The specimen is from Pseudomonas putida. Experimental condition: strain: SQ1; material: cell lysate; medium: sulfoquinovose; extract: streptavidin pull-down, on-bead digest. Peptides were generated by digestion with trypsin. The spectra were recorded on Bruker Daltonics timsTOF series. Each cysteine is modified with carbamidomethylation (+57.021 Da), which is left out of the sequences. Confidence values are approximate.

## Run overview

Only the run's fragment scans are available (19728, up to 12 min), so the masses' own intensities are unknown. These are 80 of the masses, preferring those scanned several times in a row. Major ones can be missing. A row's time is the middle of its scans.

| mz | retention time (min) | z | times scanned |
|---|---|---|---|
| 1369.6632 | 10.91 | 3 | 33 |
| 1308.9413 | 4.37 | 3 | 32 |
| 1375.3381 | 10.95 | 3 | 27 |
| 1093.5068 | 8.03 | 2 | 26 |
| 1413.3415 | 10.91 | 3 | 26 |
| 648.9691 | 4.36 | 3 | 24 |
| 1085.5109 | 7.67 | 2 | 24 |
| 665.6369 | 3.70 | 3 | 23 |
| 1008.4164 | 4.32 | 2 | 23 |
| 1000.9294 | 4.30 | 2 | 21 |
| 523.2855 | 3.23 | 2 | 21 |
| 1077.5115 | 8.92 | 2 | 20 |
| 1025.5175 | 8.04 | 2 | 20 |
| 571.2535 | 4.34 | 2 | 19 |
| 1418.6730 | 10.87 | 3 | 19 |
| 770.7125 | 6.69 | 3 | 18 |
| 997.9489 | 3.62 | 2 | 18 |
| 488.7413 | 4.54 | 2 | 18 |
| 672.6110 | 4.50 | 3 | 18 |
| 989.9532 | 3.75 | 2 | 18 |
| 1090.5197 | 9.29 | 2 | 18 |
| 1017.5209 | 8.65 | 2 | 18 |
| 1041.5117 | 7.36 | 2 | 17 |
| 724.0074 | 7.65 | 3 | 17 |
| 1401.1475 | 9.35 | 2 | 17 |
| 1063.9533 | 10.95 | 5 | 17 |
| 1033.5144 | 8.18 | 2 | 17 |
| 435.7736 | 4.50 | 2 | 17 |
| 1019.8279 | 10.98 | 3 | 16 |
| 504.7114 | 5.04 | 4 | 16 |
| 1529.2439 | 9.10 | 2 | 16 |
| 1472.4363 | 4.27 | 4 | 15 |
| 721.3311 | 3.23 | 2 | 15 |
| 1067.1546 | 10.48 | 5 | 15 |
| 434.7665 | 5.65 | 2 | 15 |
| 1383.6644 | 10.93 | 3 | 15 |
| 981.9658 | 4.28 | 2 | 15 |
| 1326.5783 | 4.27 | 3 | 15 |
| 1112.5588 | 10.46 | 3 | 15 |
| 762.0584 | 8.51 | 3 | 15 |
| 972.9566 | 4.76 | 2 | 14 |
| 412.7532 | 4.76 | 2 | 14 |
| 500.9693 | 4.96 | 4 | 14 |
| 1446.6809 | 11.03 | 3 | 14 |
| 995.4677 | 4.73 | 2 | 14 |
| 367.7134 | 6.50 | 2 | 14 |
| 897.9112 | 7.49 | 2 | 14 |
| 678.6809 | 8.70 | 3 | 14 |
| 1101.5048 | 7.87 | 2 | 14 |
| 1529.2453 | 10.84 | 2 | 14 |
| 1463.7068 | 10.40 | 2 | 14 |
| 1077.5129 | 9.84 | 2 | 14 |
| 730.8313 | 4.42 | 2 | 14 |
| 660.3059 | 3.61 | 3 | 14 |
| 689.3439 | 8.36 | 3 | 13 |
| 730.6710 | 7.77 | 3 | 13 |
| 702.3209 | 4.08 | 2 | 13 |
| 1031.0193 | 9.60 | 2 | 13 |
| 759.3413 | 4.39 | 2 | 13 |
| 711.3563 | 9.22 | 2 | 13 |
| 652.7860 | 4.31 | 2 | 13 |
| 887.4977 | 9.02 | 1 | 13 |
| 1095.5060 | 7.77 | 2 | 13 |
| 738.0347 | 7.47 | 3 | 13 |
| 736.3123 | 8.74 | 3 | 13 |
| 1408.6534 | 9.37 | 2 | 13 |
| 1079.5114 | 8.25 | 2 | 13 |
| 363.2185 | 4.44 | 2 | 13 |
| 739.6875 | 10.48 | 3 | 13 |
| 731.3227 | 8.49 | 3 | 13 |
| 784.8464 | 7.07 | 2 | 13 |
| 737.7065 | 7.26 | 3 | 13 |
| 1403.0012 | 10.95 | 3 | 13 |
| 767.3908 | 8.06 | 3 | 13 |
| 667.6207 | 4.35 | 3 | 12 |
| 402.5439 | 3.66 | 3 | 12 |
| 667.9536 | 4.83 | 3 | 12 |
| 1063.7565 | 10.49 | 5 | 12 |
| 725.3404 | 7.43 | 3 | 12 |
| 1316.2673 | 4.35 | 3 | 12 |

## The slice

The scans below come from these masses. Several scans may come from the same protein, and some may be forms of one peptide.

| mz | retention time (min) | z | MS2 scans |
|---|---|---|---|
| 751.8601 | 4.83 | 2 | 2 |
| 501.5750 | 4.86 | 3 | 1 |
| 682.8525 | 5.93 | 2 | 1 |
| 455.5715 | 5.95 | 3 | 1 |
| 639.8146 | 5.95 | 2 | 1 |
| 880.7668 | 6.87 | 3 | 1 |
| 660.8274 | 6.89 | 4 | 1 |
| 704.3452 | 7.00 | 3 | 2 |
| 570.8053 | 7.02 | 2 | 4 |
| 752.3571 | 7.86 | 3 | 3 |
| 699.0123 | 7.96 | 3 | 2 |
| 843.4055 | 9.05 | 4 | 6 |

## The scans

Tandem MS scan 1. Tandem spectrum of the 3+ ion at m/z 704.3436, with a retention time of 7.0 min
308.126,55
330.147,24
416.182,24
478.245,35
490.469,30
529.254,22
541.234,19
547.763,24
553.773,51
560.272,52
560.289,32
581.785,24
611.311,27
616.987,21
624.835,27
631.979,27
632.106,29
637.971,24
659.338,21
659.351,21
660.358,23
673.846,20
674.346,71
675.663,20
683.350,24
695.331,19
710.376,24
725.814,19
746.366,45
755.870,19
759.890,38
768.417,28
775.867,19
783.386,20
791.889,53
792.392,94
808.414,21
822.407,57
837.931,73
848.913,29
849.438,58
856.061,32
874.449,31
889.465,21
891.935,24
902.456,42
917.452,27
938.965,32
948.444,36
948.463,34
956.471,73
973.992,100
Putative peptide: AEQSLPVFIHSHDTAGLAAM[Oxidation]
How sure: toss-up, 50%
Runners-up: another sequence or form, toss-up, 50%
From: Oxaloacetate decarboxylase subunit alpha (cfiA, A0A379KF64), if the peptide is right
Assignments: y(3) = 308.126, b(4) = 416.182, b(5) = 529.254, b(12)++ = 673.846, y(15)-CH4SO++ = 759.890, y(15)++ = 791.889, y(15)++ M+1 = 792.392, y(17)++ = 891.935, b(17)++ = 902.456

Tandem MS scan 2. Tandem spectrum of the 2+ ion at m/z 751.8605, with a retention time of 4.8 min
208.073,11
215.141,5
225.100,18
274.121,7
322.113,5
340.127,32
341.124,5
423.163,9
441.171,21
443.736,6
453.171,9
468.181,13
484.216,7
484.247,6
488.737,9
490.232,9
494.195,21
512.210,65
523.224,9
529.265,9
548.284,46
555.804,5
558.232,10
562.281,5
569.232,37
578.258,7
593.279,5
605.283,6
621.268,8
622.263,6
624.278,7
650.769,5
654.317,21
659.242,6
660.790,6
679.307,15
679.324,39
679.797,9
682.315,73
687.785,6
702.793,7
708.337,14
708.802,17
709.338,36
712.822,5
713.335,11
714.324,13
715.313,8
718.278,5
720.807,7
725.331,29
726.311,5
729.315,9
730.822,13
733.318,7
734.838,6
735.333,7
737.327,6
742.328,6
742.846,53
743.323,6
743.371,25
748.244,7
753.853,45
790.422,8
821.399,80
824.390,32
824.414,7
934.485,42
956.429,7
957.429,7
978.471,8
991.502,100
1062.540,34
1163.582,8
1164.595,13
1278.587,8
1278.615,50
Putative peptide: SHDTAGLAAMCQLK
How sure: near certain, 99%
From: Oxaloacetate decarboxylase subunit alpha (cfiA, A0A379KF64)
Assignments: b(2) = 225.100, int AAM = 274.121, b(3)-H2O = 322.113, b(3) = 340.127, b(4)-H2O = 423.163, b(4) = 441.171, a(5) = 484.216, b(5)-H2O = 494.195, b(5) = 512.210, y(4) = 548.284, b(11)++ = 558.232, b(6) = 569.232, b(12)++ = 622.263, a(7) = 654.317, y(5) = 679.324, b(7) = 682.315, y(13)++ = 708.337, b(8)-H2O = 735.333, parent-H2O++ = 742.846, y(7) = 821.399, b(9) = 824.390, y(8) = 934.485, y(9) = 991.502, y(10) = 1062.540, y(11) = 1163.582, y(12) = 1278.615

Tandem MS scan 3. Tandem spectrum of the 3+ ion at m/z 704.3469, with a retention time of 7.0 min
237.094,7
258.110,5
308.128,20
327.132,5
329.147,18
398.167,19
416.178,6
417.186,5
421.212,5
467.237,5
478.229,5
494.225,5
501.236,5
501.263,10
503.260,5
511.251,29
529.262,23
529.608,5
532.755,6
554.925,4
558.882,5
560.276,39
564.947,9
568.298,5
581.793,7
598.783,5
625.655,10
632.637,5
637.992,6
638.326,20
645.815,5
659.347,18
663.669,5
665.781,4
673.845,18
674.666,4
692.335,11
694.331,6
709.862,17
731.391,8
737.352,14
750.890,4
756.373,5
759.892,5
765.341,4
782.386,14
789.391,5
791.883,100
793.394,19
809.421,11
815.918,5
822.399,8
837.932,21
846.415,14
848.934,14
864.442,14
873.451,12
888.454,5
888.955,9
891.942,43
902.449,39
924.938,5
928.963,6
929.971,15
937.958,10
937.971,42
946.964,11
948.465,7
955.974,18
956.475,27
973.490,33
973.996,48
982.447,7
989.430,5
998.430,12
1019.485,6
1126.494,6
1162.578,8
Putative peptide: AEQSLPVFIHSHDTAGLAAM[Oxidation]
How sure: near certain, 99%
From: Oxaloacetate decarboxylase subunit alpha (cfiA, A0A379KF64)
Assignments: y(2) = 237.094, int EQ = 258.110, y(3) = 308.128, b(3) = 329.147, b(4)-H2O = 398.167, b(4) = 416.178, y(4) = 421.212, y(5) = 478.229, a(5) = 501.263, b(5)-H2O = 511.251, b(5) = 529.262, b(12)++ = 673.845, y(15)-CH4SO++ = 759.892, y(8) = 765.341, y(15)++ = 791.883, y(17)++ = 891.942, b(17)++ = 902.449, b(18)-H2O++ = 928.963, b(18)++ = 937.971, y(18)-H2O++ = 946.964, y(18)++ = 955.974, y(18)++ M+1 = 956.475, b(19)++ = 973.490, b(19)++ M+1 = 973.996, y(10) = 989.430, y(11) = 1126.494

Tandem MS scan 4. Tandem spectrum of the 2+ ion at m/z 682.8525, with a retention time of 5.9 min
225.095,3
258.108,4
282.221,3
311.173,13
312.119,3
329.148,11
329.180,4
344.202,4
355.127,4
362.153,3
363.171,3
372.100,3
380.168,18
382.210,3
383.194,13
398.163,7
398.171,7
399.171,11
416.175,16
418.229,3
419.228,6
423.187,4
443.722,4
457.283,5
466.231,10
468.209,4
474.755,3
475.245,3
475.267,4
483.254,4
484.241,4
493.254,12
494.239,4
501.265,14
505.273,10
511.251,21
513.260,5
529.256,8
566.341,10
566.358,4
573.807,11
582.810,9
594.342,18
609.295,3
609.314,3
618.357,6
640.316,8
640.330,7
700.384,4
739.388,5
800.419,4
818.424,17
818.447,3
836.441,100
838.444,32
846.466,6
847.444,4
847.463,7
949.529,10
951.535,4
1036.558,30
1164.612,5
Compared with scan 3, this peptide measures about 746.33 Da lighter. Shared peaks include scan 3's b(3), b(4) and b(5). Moved by the same mass, divided by the ion's charge: scan 3's y(11) to 380.168 (y(3) here), y(18)++ to 582.810 (y(10)++ here).
Putative peptide: AEQSLPVFIHSH
How sure: near certain, 99%
From: Oxaloacetate decarboxylase subunit alpha (cfiA, A0A379KF64)
Assignments: y(2)-H2O = 225.095, int EQ = 258.108, int QSL-H2O = 311.173, b(3)-NH3 = 312.119, b(3) = 329.148, int QSL = 329.180, y(3)-H2O = 362.153, y(3) = 380.168, b(4)-H2O = 398.171, b(4) = 416.175, int LPVF = 457.283, y(4)-H2O = 475.245, y(8)++ = 475.267, y(4) = 493.254, a(5) = 501.265, b(5)-H2O = 511.251, b(5) = 529.256, y(10)-H2O++ = 573.807, y(10)++ = 582.810, int PVFIH = 594.342, b(6)-NH3 = 609.295, y(5) = 640.316, y(6) = 739.388, y(7)-H2O = 818.424, y(7) = 836.441, y(8) = 949.529, y(9) = 1036.558, y(10) = 1164.612

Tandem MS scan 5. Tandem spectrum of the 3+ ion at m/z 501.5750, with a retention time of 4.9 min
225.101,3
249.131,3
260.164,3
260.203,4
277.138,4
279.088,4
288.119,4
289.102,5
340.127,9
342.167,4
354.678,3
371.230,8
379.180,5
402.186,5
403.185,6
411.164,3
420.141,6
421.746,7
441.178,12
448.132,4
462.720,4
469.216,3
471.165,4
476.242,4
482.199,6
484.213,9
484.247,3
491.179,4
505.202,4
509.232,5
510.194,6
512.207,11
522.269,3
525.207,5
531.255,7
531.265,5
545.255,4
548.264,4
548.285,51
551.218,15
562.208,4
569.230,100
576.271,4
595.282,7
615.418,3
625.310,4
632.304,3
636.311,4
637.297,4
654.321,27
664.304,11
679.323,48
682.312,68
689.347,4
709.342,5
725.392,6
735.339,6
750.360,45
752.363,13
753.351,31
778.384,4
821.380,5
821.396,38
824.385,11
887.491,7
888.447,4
Same neutral mass as scan 2, at another charge and at about the same time. Recurring here: scan 2's b(3), b(5), b(6), b(7), b(9), y(4), y(5) and y(7).
Putative peptide: SHDTAGLAAMCQLK
How sure: near certain, 99%
From: Oxaloacetate decarboxylase subunit alpha (cfiA, A0A379KF64)
Assignments: b(2) = 225.101, int DTA = 288.119, b(3) = 340.127, y(3)-NH3 = 371.230, b(10)-H2O++ = 469.216, a(5) = 484.213, b(5) = 512.207, y(4)-NH3 = 531.255, y(4) = 548.285, b(6)-H2O = 551.218, b(6) = 569.230, a(7) = 654.321, b(7)-H2O = 664.304, y(5) = 679.323, b(7) = 682.312, b(8)-H2O = 735.339, y(6) = 750.360, b(8) = 753.351, y(7) = 821.396, b(9) = 824.385

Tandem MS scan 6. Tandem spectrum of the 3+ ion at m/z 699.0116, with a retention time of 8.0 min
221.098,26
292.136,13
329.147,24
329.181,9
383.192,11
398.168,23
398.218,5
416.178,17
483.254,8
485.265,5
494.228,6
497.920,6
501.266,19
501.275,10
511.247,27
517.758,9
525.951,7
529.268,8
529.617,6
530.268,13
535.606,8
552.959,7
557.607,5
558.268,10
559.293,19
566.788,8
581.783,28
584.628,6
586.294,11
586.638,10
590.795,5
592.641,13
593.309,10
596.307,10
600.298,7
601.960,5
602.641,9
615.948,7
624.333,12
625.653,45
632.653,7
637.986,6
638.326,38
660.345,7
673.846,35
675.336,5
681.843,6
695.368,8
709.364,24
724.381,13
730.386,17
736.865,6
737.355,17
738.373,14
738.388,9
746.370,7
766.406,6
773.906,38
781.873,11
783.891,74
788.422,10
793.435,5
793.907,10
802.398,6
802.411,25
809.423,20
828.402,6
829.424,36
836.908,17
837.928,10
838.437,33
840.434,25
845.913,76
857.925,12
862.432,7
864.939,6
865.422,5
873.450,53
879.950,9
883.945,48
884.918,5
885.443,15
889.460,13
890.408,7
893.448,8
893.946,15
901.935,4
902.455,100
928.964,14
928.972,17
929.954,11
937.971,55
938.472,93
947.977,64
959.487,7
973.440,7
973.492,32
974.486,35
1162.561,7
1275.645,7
Relative to scan 3, this peptide measures about 16.01 Da lighter. Recurring here: scan 3's b(3), b(4), b(5), b(12)++, b(17)++, b(18)++ and b(19)++. Shifted by that mass, divided by the ion's charge: that scan's y(10) to 973.440, y(15)++ to 783.891, y(17)++ to 883.945, y(18)++ to 947.977.
Putative peptide: AEQSLPVFIHSHDTAGLAAM
How sure: near certain, 99%
From: Oxaloacetate decarboxylase subunit alpha (cfiA, A0A379KF64)
Assignments: y(2) = 221.098, y(3) = 292.136, b(3) = 329.147, int QSL = 329.181, b(4)-H2O = 398.168, int FIH = 398.218, b(4) = 416.178, a(5) = 501.266, b(5)-H2O = 511.247, b(5) = 529.268, b(11)-H2O++ = 596.307, b(12)++ = 673.846, y(19)+++ = 675.336, y(15)++ = 783.891, b(16)-H2O++ = 836.908, y(16)++ = 840.434, b(16)++ = 845.913, y(17)++ = 883.945, b(17)-H2O++ = 893.448, b(17)-NH3++ = 893.946, b(17)++ = 902.455, b(18)-H2O++ = 928.972, b(18)++ = 937.971, b(18)++ M+1 = 938.472, y(18)++ = 947.977, y(10) = 973.440, b(19)++ = 973.492

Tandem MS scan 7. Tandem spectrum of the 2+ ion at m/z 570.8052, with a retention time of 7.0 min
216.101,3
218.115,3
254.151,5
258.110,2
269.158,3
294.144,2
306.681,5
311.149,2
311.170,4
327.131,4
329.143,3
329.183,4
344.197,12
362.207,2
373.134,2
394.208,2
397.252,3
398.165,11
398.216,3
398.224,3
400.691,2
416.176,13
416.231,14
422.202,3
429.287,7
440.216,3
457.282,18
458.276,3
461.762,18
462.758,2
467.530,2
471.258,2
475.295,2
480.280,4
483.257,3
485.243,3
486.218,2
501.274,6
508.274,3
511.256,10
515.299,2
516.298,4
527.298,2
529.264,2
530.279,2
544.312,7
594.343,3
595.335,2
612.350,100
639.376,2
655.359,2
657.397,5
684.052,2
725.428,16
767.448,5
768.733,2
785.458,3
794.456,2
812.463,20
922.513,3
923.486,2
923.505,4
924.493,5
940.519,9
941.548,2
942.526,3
Against scan 4, the neutral mass is about 224.09 Da lighter. Shared peaks include scan 4's b(3), b(4) and b(5). Shifted by that mass: that scan's y(4) to 269.158 (y(2) here), y(5) to 416.231 (y(3) here), y(6) to 515.299 (y(4) here), y(7) to 612.350 (y(5) here), y(8) to 725.428 (y(6) here).
Putative peptide: AEQSLPVFIH
How sure: near certain, 99%
From: Oxaloacetate decarboxylase subunit alpha (cfiA, A0A379KF64)
Assignments: y(2) = 269.158, y(5)++ = 306.681, int QSL-H2O = 311.170, b(3) = 329.143, int QSL = 329.183, int PVF = 344.197, b(4)-H2O = 398.165, y(3)-H2O = 398.216, b(4) = 416.176, y(3) = 416.231, int LPVF = 457.282, y(8)-H2O++ = 461.762, b(5)-H2O = 511.256, y(4) = 515.299, b(5) = 529.264, y(5) = 612.350, y(6) = 725.428, y(7)-H2O = 794.456, y(7) = 812.463, y(8)-H2O = 922.513, y(8)-NH3 = 923.505, y(8) = 940.519

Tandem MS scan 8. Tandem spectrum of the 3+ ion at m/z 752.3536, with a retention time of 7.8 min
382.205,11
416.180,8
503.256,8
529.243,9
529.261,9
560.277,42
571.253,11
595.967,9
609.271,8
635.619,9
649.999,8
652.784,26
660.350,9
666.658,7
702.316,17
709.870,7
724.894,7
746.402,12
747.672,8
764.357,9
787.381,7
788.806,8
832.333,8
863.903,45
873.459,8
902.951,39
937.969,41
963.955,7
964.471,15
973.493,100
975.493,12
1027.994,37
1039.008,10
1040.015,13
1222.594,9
Against scan 6, this peptide measures about 160.03 Da heavier. The peaks in common include scan 6's b(4), b(5), b(18)++ and b(19)++. Moved by the same mass, divided by the ion's charge: that scan's y(15)++ to 863.903 (y(16)++ here), y(17)++ to 963.955 (y(18)++ here), y(18)++ to 1027.994 (y(19)++ here).
Putative peptide: AEQSLPVFIHSHDTAGLAAMC
How sure: very likely, 90%
From: Oxaloacetate decarboxylase subunit alpha (cfiA, A0A379KF64)
Assignments: b(4) = 416.180, b(5) = 529.261, y(16)++ = 863.903, b(18)++ = 937.969, y(18)++ = 963.955, b(19)-H2O++ = 964.471, b(19)++ = 973.493, y(19)++ = 1027.994, b(20)++ = 1039.008

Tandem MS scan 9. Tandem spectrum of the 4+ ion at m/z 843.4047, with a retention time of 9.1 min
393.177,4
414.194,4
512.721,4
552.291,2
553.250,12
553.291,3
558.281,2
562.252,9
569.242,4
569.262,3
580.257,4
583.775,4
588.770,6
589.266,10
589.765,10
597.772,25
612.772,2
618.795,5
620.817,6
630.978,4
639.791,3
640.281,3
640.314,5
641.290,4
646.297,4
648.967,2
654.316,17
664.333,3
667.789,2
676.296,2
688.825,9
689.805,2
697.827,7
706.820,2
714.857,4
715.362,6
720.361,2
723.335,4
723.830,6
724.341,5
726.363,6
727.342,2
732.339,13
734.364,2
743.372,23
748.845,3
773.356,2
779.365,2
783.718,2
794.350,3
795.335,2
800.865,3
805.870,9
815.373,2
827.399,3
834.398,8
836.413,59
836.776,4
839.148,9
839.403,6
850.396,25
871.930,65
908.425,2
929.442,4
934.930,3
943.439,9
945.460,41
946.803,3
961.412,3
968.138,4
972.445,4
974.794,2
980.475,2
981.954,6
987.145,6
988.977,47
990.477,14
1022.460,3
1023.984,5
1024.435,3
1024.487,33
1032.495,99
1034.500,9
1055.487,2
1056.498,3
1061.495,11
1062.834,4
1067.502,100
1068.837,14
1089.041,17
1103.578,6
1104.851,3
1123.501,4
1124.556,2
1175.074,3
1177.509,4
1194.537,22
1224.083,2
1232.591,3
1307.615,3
Putative peptide: AVENGADHIDTAISSFAWGTSHPGTESMVAALK
How sure: near certain, 99%
From: Oxaloacetate decarboxylase subunit alpha (cfiA, A0A379KF64)
Assignments: int SSFA = 393.177, b(4) = 414.194, y(11)++ = 552.291, b(11)-H2O++ = 553.250, b(11)++ = 562.252, b(12)-H2O++ = 588.770, b(12)-NH3++ = 589.266, b(12)-NH3++ M+1 = 589.765, b(12)++ = 597.772, y(12)++ = 620.817, b(13)++ = 654.316, y(13)++ = 664.333, b(14)-H2O++ = 688.825, b(14)++ = 697.827, y(14)++ = 714.857, y(14)++ M+1 = 715.362, y(21)+++ = 726.363, b(15)-H2O++ = 732.339, y(15)-H2O++ = 734.364, y(15)++ = 743.372, y(23)+++ = 783.718, b(8) = 794.350, b(16)-H2O++ = 805.870, y(16)-H2O++ = 827.399, y(16)++ = 836.413, parent-NH3++++ = 839.148, parent-NH3++++ M+1 = 839.403, b(17)++ = 850.396, y(17)++ = 871.930, b(18)-NH3++ = 934.930, b(18)++ = 943.439, y(18)++ = 945.460, y(19)-NH3++ = 980.475, y(19)++ = 988.977, b(10) = 1022.460, y(20)-NH3++ = 1023.984, y(30)+++ = 1024.487, y(20)++ = 1032.495, y(31)+++ = 1067.502, y(21)++ = 1089.041, y(11) = 1103.578, b(11) = 1123.501, y(22)++ = 1124.556, y(23)++ = 1175.074, b(12)-NH3 = 1177.509, b(12) = 1194.537, y(24)-NH3++ = 1224.083, y(24)++ = 1232.591, b(13) = 1307.615

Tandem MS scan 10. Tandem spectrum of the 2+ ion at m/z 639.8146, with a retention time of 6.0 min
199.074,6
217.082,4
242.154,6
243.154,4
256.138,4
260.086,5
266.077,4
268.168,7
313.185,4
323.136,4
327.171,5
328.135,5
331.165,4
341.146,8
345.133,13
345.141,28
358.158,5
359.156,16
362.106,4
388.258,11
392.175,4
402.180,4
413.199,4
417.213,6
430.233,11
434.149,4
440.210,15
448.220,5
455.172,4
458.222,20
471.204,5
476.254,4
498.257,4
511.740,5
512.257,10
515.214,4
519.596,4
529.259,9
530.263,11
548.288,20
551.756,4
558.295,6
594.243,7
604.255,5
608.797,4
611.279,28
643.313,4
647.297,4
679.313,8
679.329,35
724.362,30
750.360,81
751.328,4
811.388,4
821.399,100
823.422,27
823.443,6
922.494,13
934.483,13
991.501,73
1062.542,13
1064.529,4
Compared with scan 5, the neutral mass is about 224.09 Da lighter. Shared peaks include that scan's y(4), y(5), y(6) and y(7). Shifted by that mass: that scan's b(6) to 345.141 (b(4) here), b(7) to 458.222 (b(5) here), b(8) to 529.259 (b(6) here).
Putative peptide: DTAGLAAMCQLK
How sure: near certain, 99%
From: Oxaloacetate decarboxylase subunit alpha (cfiA, A0A379KF64)
Assignments: b(2)-H2O = 199.074, b(2) = 217.082, int AGLA = 313.185, b(4) = 345.141, y(3) = 388.258, int CQL = 402.180, int AAMC = 434.149, b(5)-H2O = 440.210, b(5) = 458.222, b(6) = 529.259, y(4) = 548.288, y(5) = 679.329, y(6) = 750.360, y(7) = 821.399, y(8) = 934.483, y(9) = 991.501, y(10) = 1062.542

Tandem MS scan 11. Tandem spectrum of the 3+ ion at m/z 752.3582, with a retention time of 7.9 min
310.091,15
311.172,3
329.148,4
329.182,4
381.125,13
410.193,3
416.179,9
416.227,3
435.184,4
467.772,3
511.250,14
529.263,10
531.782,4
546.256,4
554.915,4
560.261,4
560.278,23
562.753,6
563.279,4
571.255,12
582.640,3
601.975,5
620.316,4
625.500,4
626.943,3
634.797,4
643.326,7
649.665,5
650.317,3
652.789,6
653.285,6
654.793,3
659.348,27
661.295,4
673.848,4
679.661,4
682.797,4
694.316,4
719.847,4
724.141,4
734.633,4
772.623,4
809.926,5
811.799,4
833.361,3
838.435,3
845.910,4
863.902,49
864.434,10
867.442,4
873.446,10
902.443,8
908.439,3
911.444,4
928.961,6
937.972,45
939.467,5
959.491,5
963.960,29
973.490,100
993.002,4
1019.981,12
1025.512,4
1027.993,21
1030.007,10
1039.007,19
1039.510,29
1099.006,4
Same precursor as scan 8 and at about the same time. The peaks in common include that scan's b(4), b(5), b(18)++, b(19)++, b(20)++, y(16)++, y(18)++ and y(19)++.
Putative peptide: AEQSLPVFIHSHDTAGLAAMC
How sure: near certain, 99%
From: Oxaloacetate decarboxylase subunit alpha (cfiA, A0A379KF64)
Assignments: y(2) = 310.091, int QSL-H2O = 311.172, b(3) = 329.148, int QSL = 329.182, y(3) = 381.125, b(4) = 416.179, b(5)-H2O = 511.250, b(5) = 529.263, b(12)++ = 673.848, b(16)++ = 845.910, y(16)++ = 863.902, b(17)++ = 902.443, y(17)-H2O++ = 911.444, b(18)-H2O++ = 928.961, b(18)++ = 937.972, y(18)++ = 963.960, b(19)++ = 973.490, y(19)++ = 1027.993, b(20)-H2O++ = 1030.007, b(20)++ = 1039.007, b(20)++ M+1 = 1039.510

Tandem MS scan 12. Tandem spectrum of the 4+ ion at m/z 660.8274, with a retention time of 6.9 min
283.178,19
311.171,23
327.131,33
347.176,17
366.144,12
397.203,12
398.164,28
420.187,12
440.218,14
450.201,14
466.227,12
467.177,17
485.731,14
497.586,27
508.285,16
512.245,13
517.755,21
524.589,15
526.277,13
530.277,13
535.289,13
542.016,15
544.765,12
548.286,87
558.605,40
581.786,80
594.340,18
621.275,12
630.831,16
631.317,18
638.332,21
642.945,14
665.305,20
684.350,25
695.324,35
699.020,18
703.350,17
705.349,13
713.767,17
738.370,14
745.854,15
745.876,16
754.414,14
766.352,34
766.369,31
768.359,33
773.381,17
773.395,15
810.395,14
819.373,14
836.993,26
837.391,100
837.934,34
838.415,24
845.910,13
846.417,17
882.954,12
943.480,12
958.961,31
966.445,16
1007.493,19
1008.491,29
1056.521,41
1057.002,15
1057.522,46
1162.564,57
Against scan 3, this peptide measures about 529.26 Da heavier. Moved by the same mass, divided by the ion's charge: that scan's y(2) to 766.352 (y(6) here), y(3) to 837.391 (y(7) here), y(5) to 1007.493 (y(9) here), y(15)++ to 1056.521 (y(19)++ here).
Putative peptide: AEQSLPVFIHSHDTAGLAAM[Oxidation]CQLK
How sure: very likely, 90%
From: Oxaloacetate decarboxylase subunit alpha (cfiA, A0A379KF64)
Assignments: b(4)-H2O = 398.164, y(4)-H2O = 530.277, y(4) = 548.286, y(11)-NH3++ = 581.786, int PVFIH = 594.340, y(5) = 695.324, y(6) = 766.352, b(14)-NH3++ = 773.381, y(7)-CH4SO = 773.395, y(15)-H2O++ = 819.373, y(7) = 837.391, b(16)++ = 845.910, b(16)++ M+1 = 846.417, y(9) = 1007.493, y(19)++ = 1056.521, y(11)-NH3 = 1162.564

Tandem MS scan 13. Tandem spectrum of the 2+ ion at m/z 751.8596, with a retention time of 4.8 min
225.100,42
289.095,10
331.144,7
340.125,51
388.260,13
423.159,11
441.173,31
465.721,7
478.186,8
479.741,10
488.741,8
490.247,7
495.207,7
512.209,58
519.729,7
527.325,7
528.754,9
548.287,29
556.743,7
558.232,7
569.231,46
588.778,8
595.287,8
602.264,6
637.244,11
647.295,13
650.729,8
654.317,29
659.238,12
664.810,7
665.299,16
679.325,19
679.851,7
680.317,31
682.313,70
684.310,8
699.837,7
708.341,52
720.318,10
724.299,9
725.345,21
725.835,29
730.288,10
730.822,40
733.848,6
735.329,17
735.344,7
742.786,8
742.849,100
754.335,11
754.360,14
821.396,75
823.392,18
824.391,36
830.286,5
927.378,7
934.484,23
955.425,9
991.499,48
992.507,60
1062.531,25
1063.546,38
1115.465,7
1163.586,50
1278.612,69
The same neutral mass as scan 5, in a different charge state and at about the same time. Shared peaks include that scan's b(3), b(5), b(6), b(7), b(9), y(4), y(5) and y(7).
Putative peptide: SHDTAGLAAMCQLK
How sure: near certain, 99%
From: Oxaloacetate decarboxylase subunit alpha (cfiA, A0A379KF64)
Assignments: b(2) = 225.100, int CQ = 289.095, b(3) = 340.125, y(3) = 388.260, b(4)-H2O = 423.159, b(4) = 441.173, b(5) = 512.209, y(4) = 548.287, b(11)++ = 558.232, b(6) = 569.231, a(7) = 654.317, y(5) = 679.325, b(7) = 682.313, y(13)-NH3++ = 699.837, y(13)++ = 708.341, b(8)-H2O = 735.344, parent-H2O++ = 742.849, y(7) = 821.396, b(9) = 824.391, y(8) = 934.484, b(10) = 955.425, y(9) = 991.499, y(9) M+1 = 992.507, y(10) = 1062.531, b(11) = 1115.465, y(11) = 1163.586, y(12) = 1278.612

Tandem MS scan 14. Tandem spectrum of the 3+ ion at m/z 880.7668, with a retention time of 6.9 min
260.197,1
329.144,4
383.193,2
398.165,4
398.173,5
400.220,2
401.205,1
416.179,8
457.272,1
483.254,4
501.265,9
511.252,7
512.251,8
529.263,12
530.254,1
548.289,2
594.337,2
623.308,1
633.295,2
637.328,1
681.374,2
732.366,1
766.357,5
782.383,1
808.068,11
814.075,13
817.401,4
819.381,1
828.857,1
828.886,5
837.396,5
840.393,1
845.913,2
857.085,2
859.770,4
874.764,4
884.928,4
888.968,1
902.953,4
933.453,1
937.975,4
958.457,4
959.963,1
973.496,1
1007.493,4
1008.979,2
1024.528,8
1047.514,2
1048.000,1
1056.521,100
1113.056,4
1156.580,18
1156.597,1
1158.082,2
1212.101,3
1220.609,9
Same neutral mass as scan 12, at another charge and at about the same time. Shared peaks include that scan's b(16)++, y(4), y(6), y(7), y(9) and y(19)++.
Putative peptide: AEQSLPVFIHSHDTAGLAAM[Oxidation]CQLK
How sure: near certain, 99%
From: Oxaloacetate decarboxylase subunit alpha (cfiA, A0A379KF64)
Assignments: y(2) = 260.197, b(3) = 329.144, b(4)-H2O = 398.165, b(4) = 416.179, a(5) = 501.265, b(5)-H2O = 511.252, b(5) = 529.263, y(4) = 548.289, int PVFIH = 594.337, int PVFIHS = 681.374, y(6) = 766.357, y(22)+++ = 814.075, b(15)++ = 817.401, y(15)-H2O++ = 819.381, y(7) = 837.396, b(16)++ = 845.913, y(23)+++ = 857.085, parent-H2O+++ = 874.764, y(16)++ = 884.928, y(8)-NH3 = 933.453, b(18)++ = 937.975, y(17)++ = 958.457, b(19)++ = 973.496, y(9) = 1007.493, y(19)-CH4SO++ = 1024.528, y(19)-H2O++ = 1047.514, y(19)-NH3++ = 1048.000, y(19)++ = 1056.521, y(20)++ = 1113.056, y(21)++ = 1156.580, y(22)-NH3++ = 1212.101, y(22)++ = 1220.609

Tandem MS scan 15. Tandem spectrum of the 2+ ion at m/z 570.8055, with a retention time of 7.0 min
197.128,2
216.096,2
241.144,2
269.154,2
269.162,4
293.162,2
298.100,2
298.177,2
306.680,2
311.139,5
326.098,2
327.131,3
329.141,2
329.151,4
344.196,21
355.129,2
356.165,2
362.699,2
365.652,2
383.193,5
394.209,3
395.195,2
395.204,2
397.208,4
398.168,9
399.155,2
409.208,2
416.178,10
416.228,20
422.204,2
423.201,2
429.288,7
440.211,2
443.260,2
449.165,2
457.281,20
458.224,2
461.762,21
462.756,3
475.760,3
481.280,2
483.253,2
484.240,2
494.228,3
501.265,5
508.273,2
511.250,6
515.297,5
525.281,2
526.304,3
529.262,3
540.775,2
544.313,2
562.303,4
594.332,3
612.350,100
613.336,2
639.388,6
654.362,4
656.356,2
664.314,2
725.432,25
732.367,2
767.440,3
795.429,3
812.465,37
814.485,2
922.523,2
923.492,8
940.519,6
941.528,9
Same precursor as scan 7 and at about the same time. Recurring here: scan 7's y(2), y(3), y(4), y(5), y(5)++, y(6), y(7) and y(8).
Putative peptide: AEQSLPVFIH
How sure: near certain, 99%
From: Oxaloacetate decarboxylase subunit alpha (cfiA, A0A379KF64)
Assignments: int PV = 197.128, int QS = 216.096, y(2) = 269.162, int SLP = 298.177, y(5)++ = 306.680, b(3)-H2O = 311.139, b(3) = 329.141, int PVF = 344.196, b(4)-H2O = 398.168, b(4)-NH3 = 399.155, b(4) = 416.178, y(3) = 416.228, int LPVF = 457.281, int EQSL = 458.224, y(8)-H2O++ = 461.762, a(5) = 501.265, b(5)-H2O = 511.250, y(4) = 515.297, b(5) = 529.262, y(5) = 612.350, y(6) = 725.432, y(7) = 812.465, y(8)-H2O = 922.523, y(8)-NH3 = 923.492, y(8) = 940.519

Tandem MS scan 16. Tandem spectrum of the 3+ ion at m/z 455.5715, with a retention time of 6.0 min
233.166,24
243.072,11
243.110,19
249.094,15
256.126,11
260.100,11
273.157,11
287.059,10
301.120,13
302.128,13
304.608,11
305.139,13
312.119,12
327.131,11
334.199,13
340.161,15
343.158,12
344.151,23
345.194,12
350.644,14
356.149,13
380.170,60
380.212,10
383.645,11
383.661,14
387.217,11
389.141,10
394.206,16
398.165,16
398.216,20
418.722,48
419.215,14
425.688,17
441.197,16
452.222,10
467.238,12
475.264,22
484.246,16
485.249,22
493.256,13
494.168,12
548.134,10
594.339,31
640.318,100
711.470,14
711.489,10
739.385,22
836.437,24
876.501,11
Same neutral mass as scan 4, at another charge and at about the same time. The peaks in common include that scan's y(3), y(5), y(6), y(7) and y(8)++.
Putative peptide: AEQSLPVFIHSH
How sure: near certain, 99%
From: Oxaloacetate decarboxylase subunit alpha (cfiA, A0A379KF64)
Assignments: y(2) = 243.110, b(3)-NH3 = 312.119, y(3) = 380.170, b(4)-H2O = 398.165, int FIH = 398.216, y(7)++ = 418.722, y(8)++ = 475.264, int FIHS = 485.249, int PVFIH = 594.339, y(5) = 640.318, y(6) = 739.385, y(7) = 836.437

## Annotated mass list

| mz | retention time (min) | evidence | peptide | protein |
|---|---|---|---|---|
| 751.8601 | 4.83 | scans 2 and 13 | SHDTAGLAAMCQLK | cfiA |
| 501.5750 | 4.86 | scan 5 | SHDTAGLAAMCQLK | cfiA |
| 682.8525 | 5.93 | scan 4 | AEQSLPVFIHSH | cfiA |
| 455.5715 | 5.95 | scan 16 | AEQSLPVFIHSH | cfiA |
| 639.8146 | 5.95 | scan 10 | DTAGLAAMCQLK | cfiA |
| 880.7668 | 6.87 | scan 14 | AEQSLPVFIHSHDTAGLAAM[Oxidation]CQLK | cfiA |
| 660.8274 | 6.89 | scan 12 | AEQSLPVFIHSHDTAGLAAM[Oxidation]CQLK | cfiA |
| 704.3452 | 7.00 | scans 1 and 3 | AEQSLPVFIHSHDTAGLAAM[Oxidation] | cfiA |
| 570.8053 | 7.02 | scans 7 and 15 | AEQSLPVFIH | cfiA |
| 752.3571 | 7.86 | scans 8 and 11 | AEQSLPVFIHSHDTAGLAAMC | cfiA |
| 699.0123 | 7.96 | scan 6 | AEQSLPVFIHSHDTAGLAAM | cfiA |
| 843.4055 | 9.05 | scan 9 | AVENGADHIDTAISSFAWGTSHPGTESMVAALK | cfiA |

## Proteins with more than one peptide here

- Scans 2, 3, 4, 5, 6, 7, 8, 9, 10, 11, 12, 13, 14, 15 and 16: 8 peptides of Oxaloacetate decarboxylase subunit alpha (cfiA, A0A379KF64). These scans cover residues 195-251 of its 602 residues. Scan 1 may belong here too.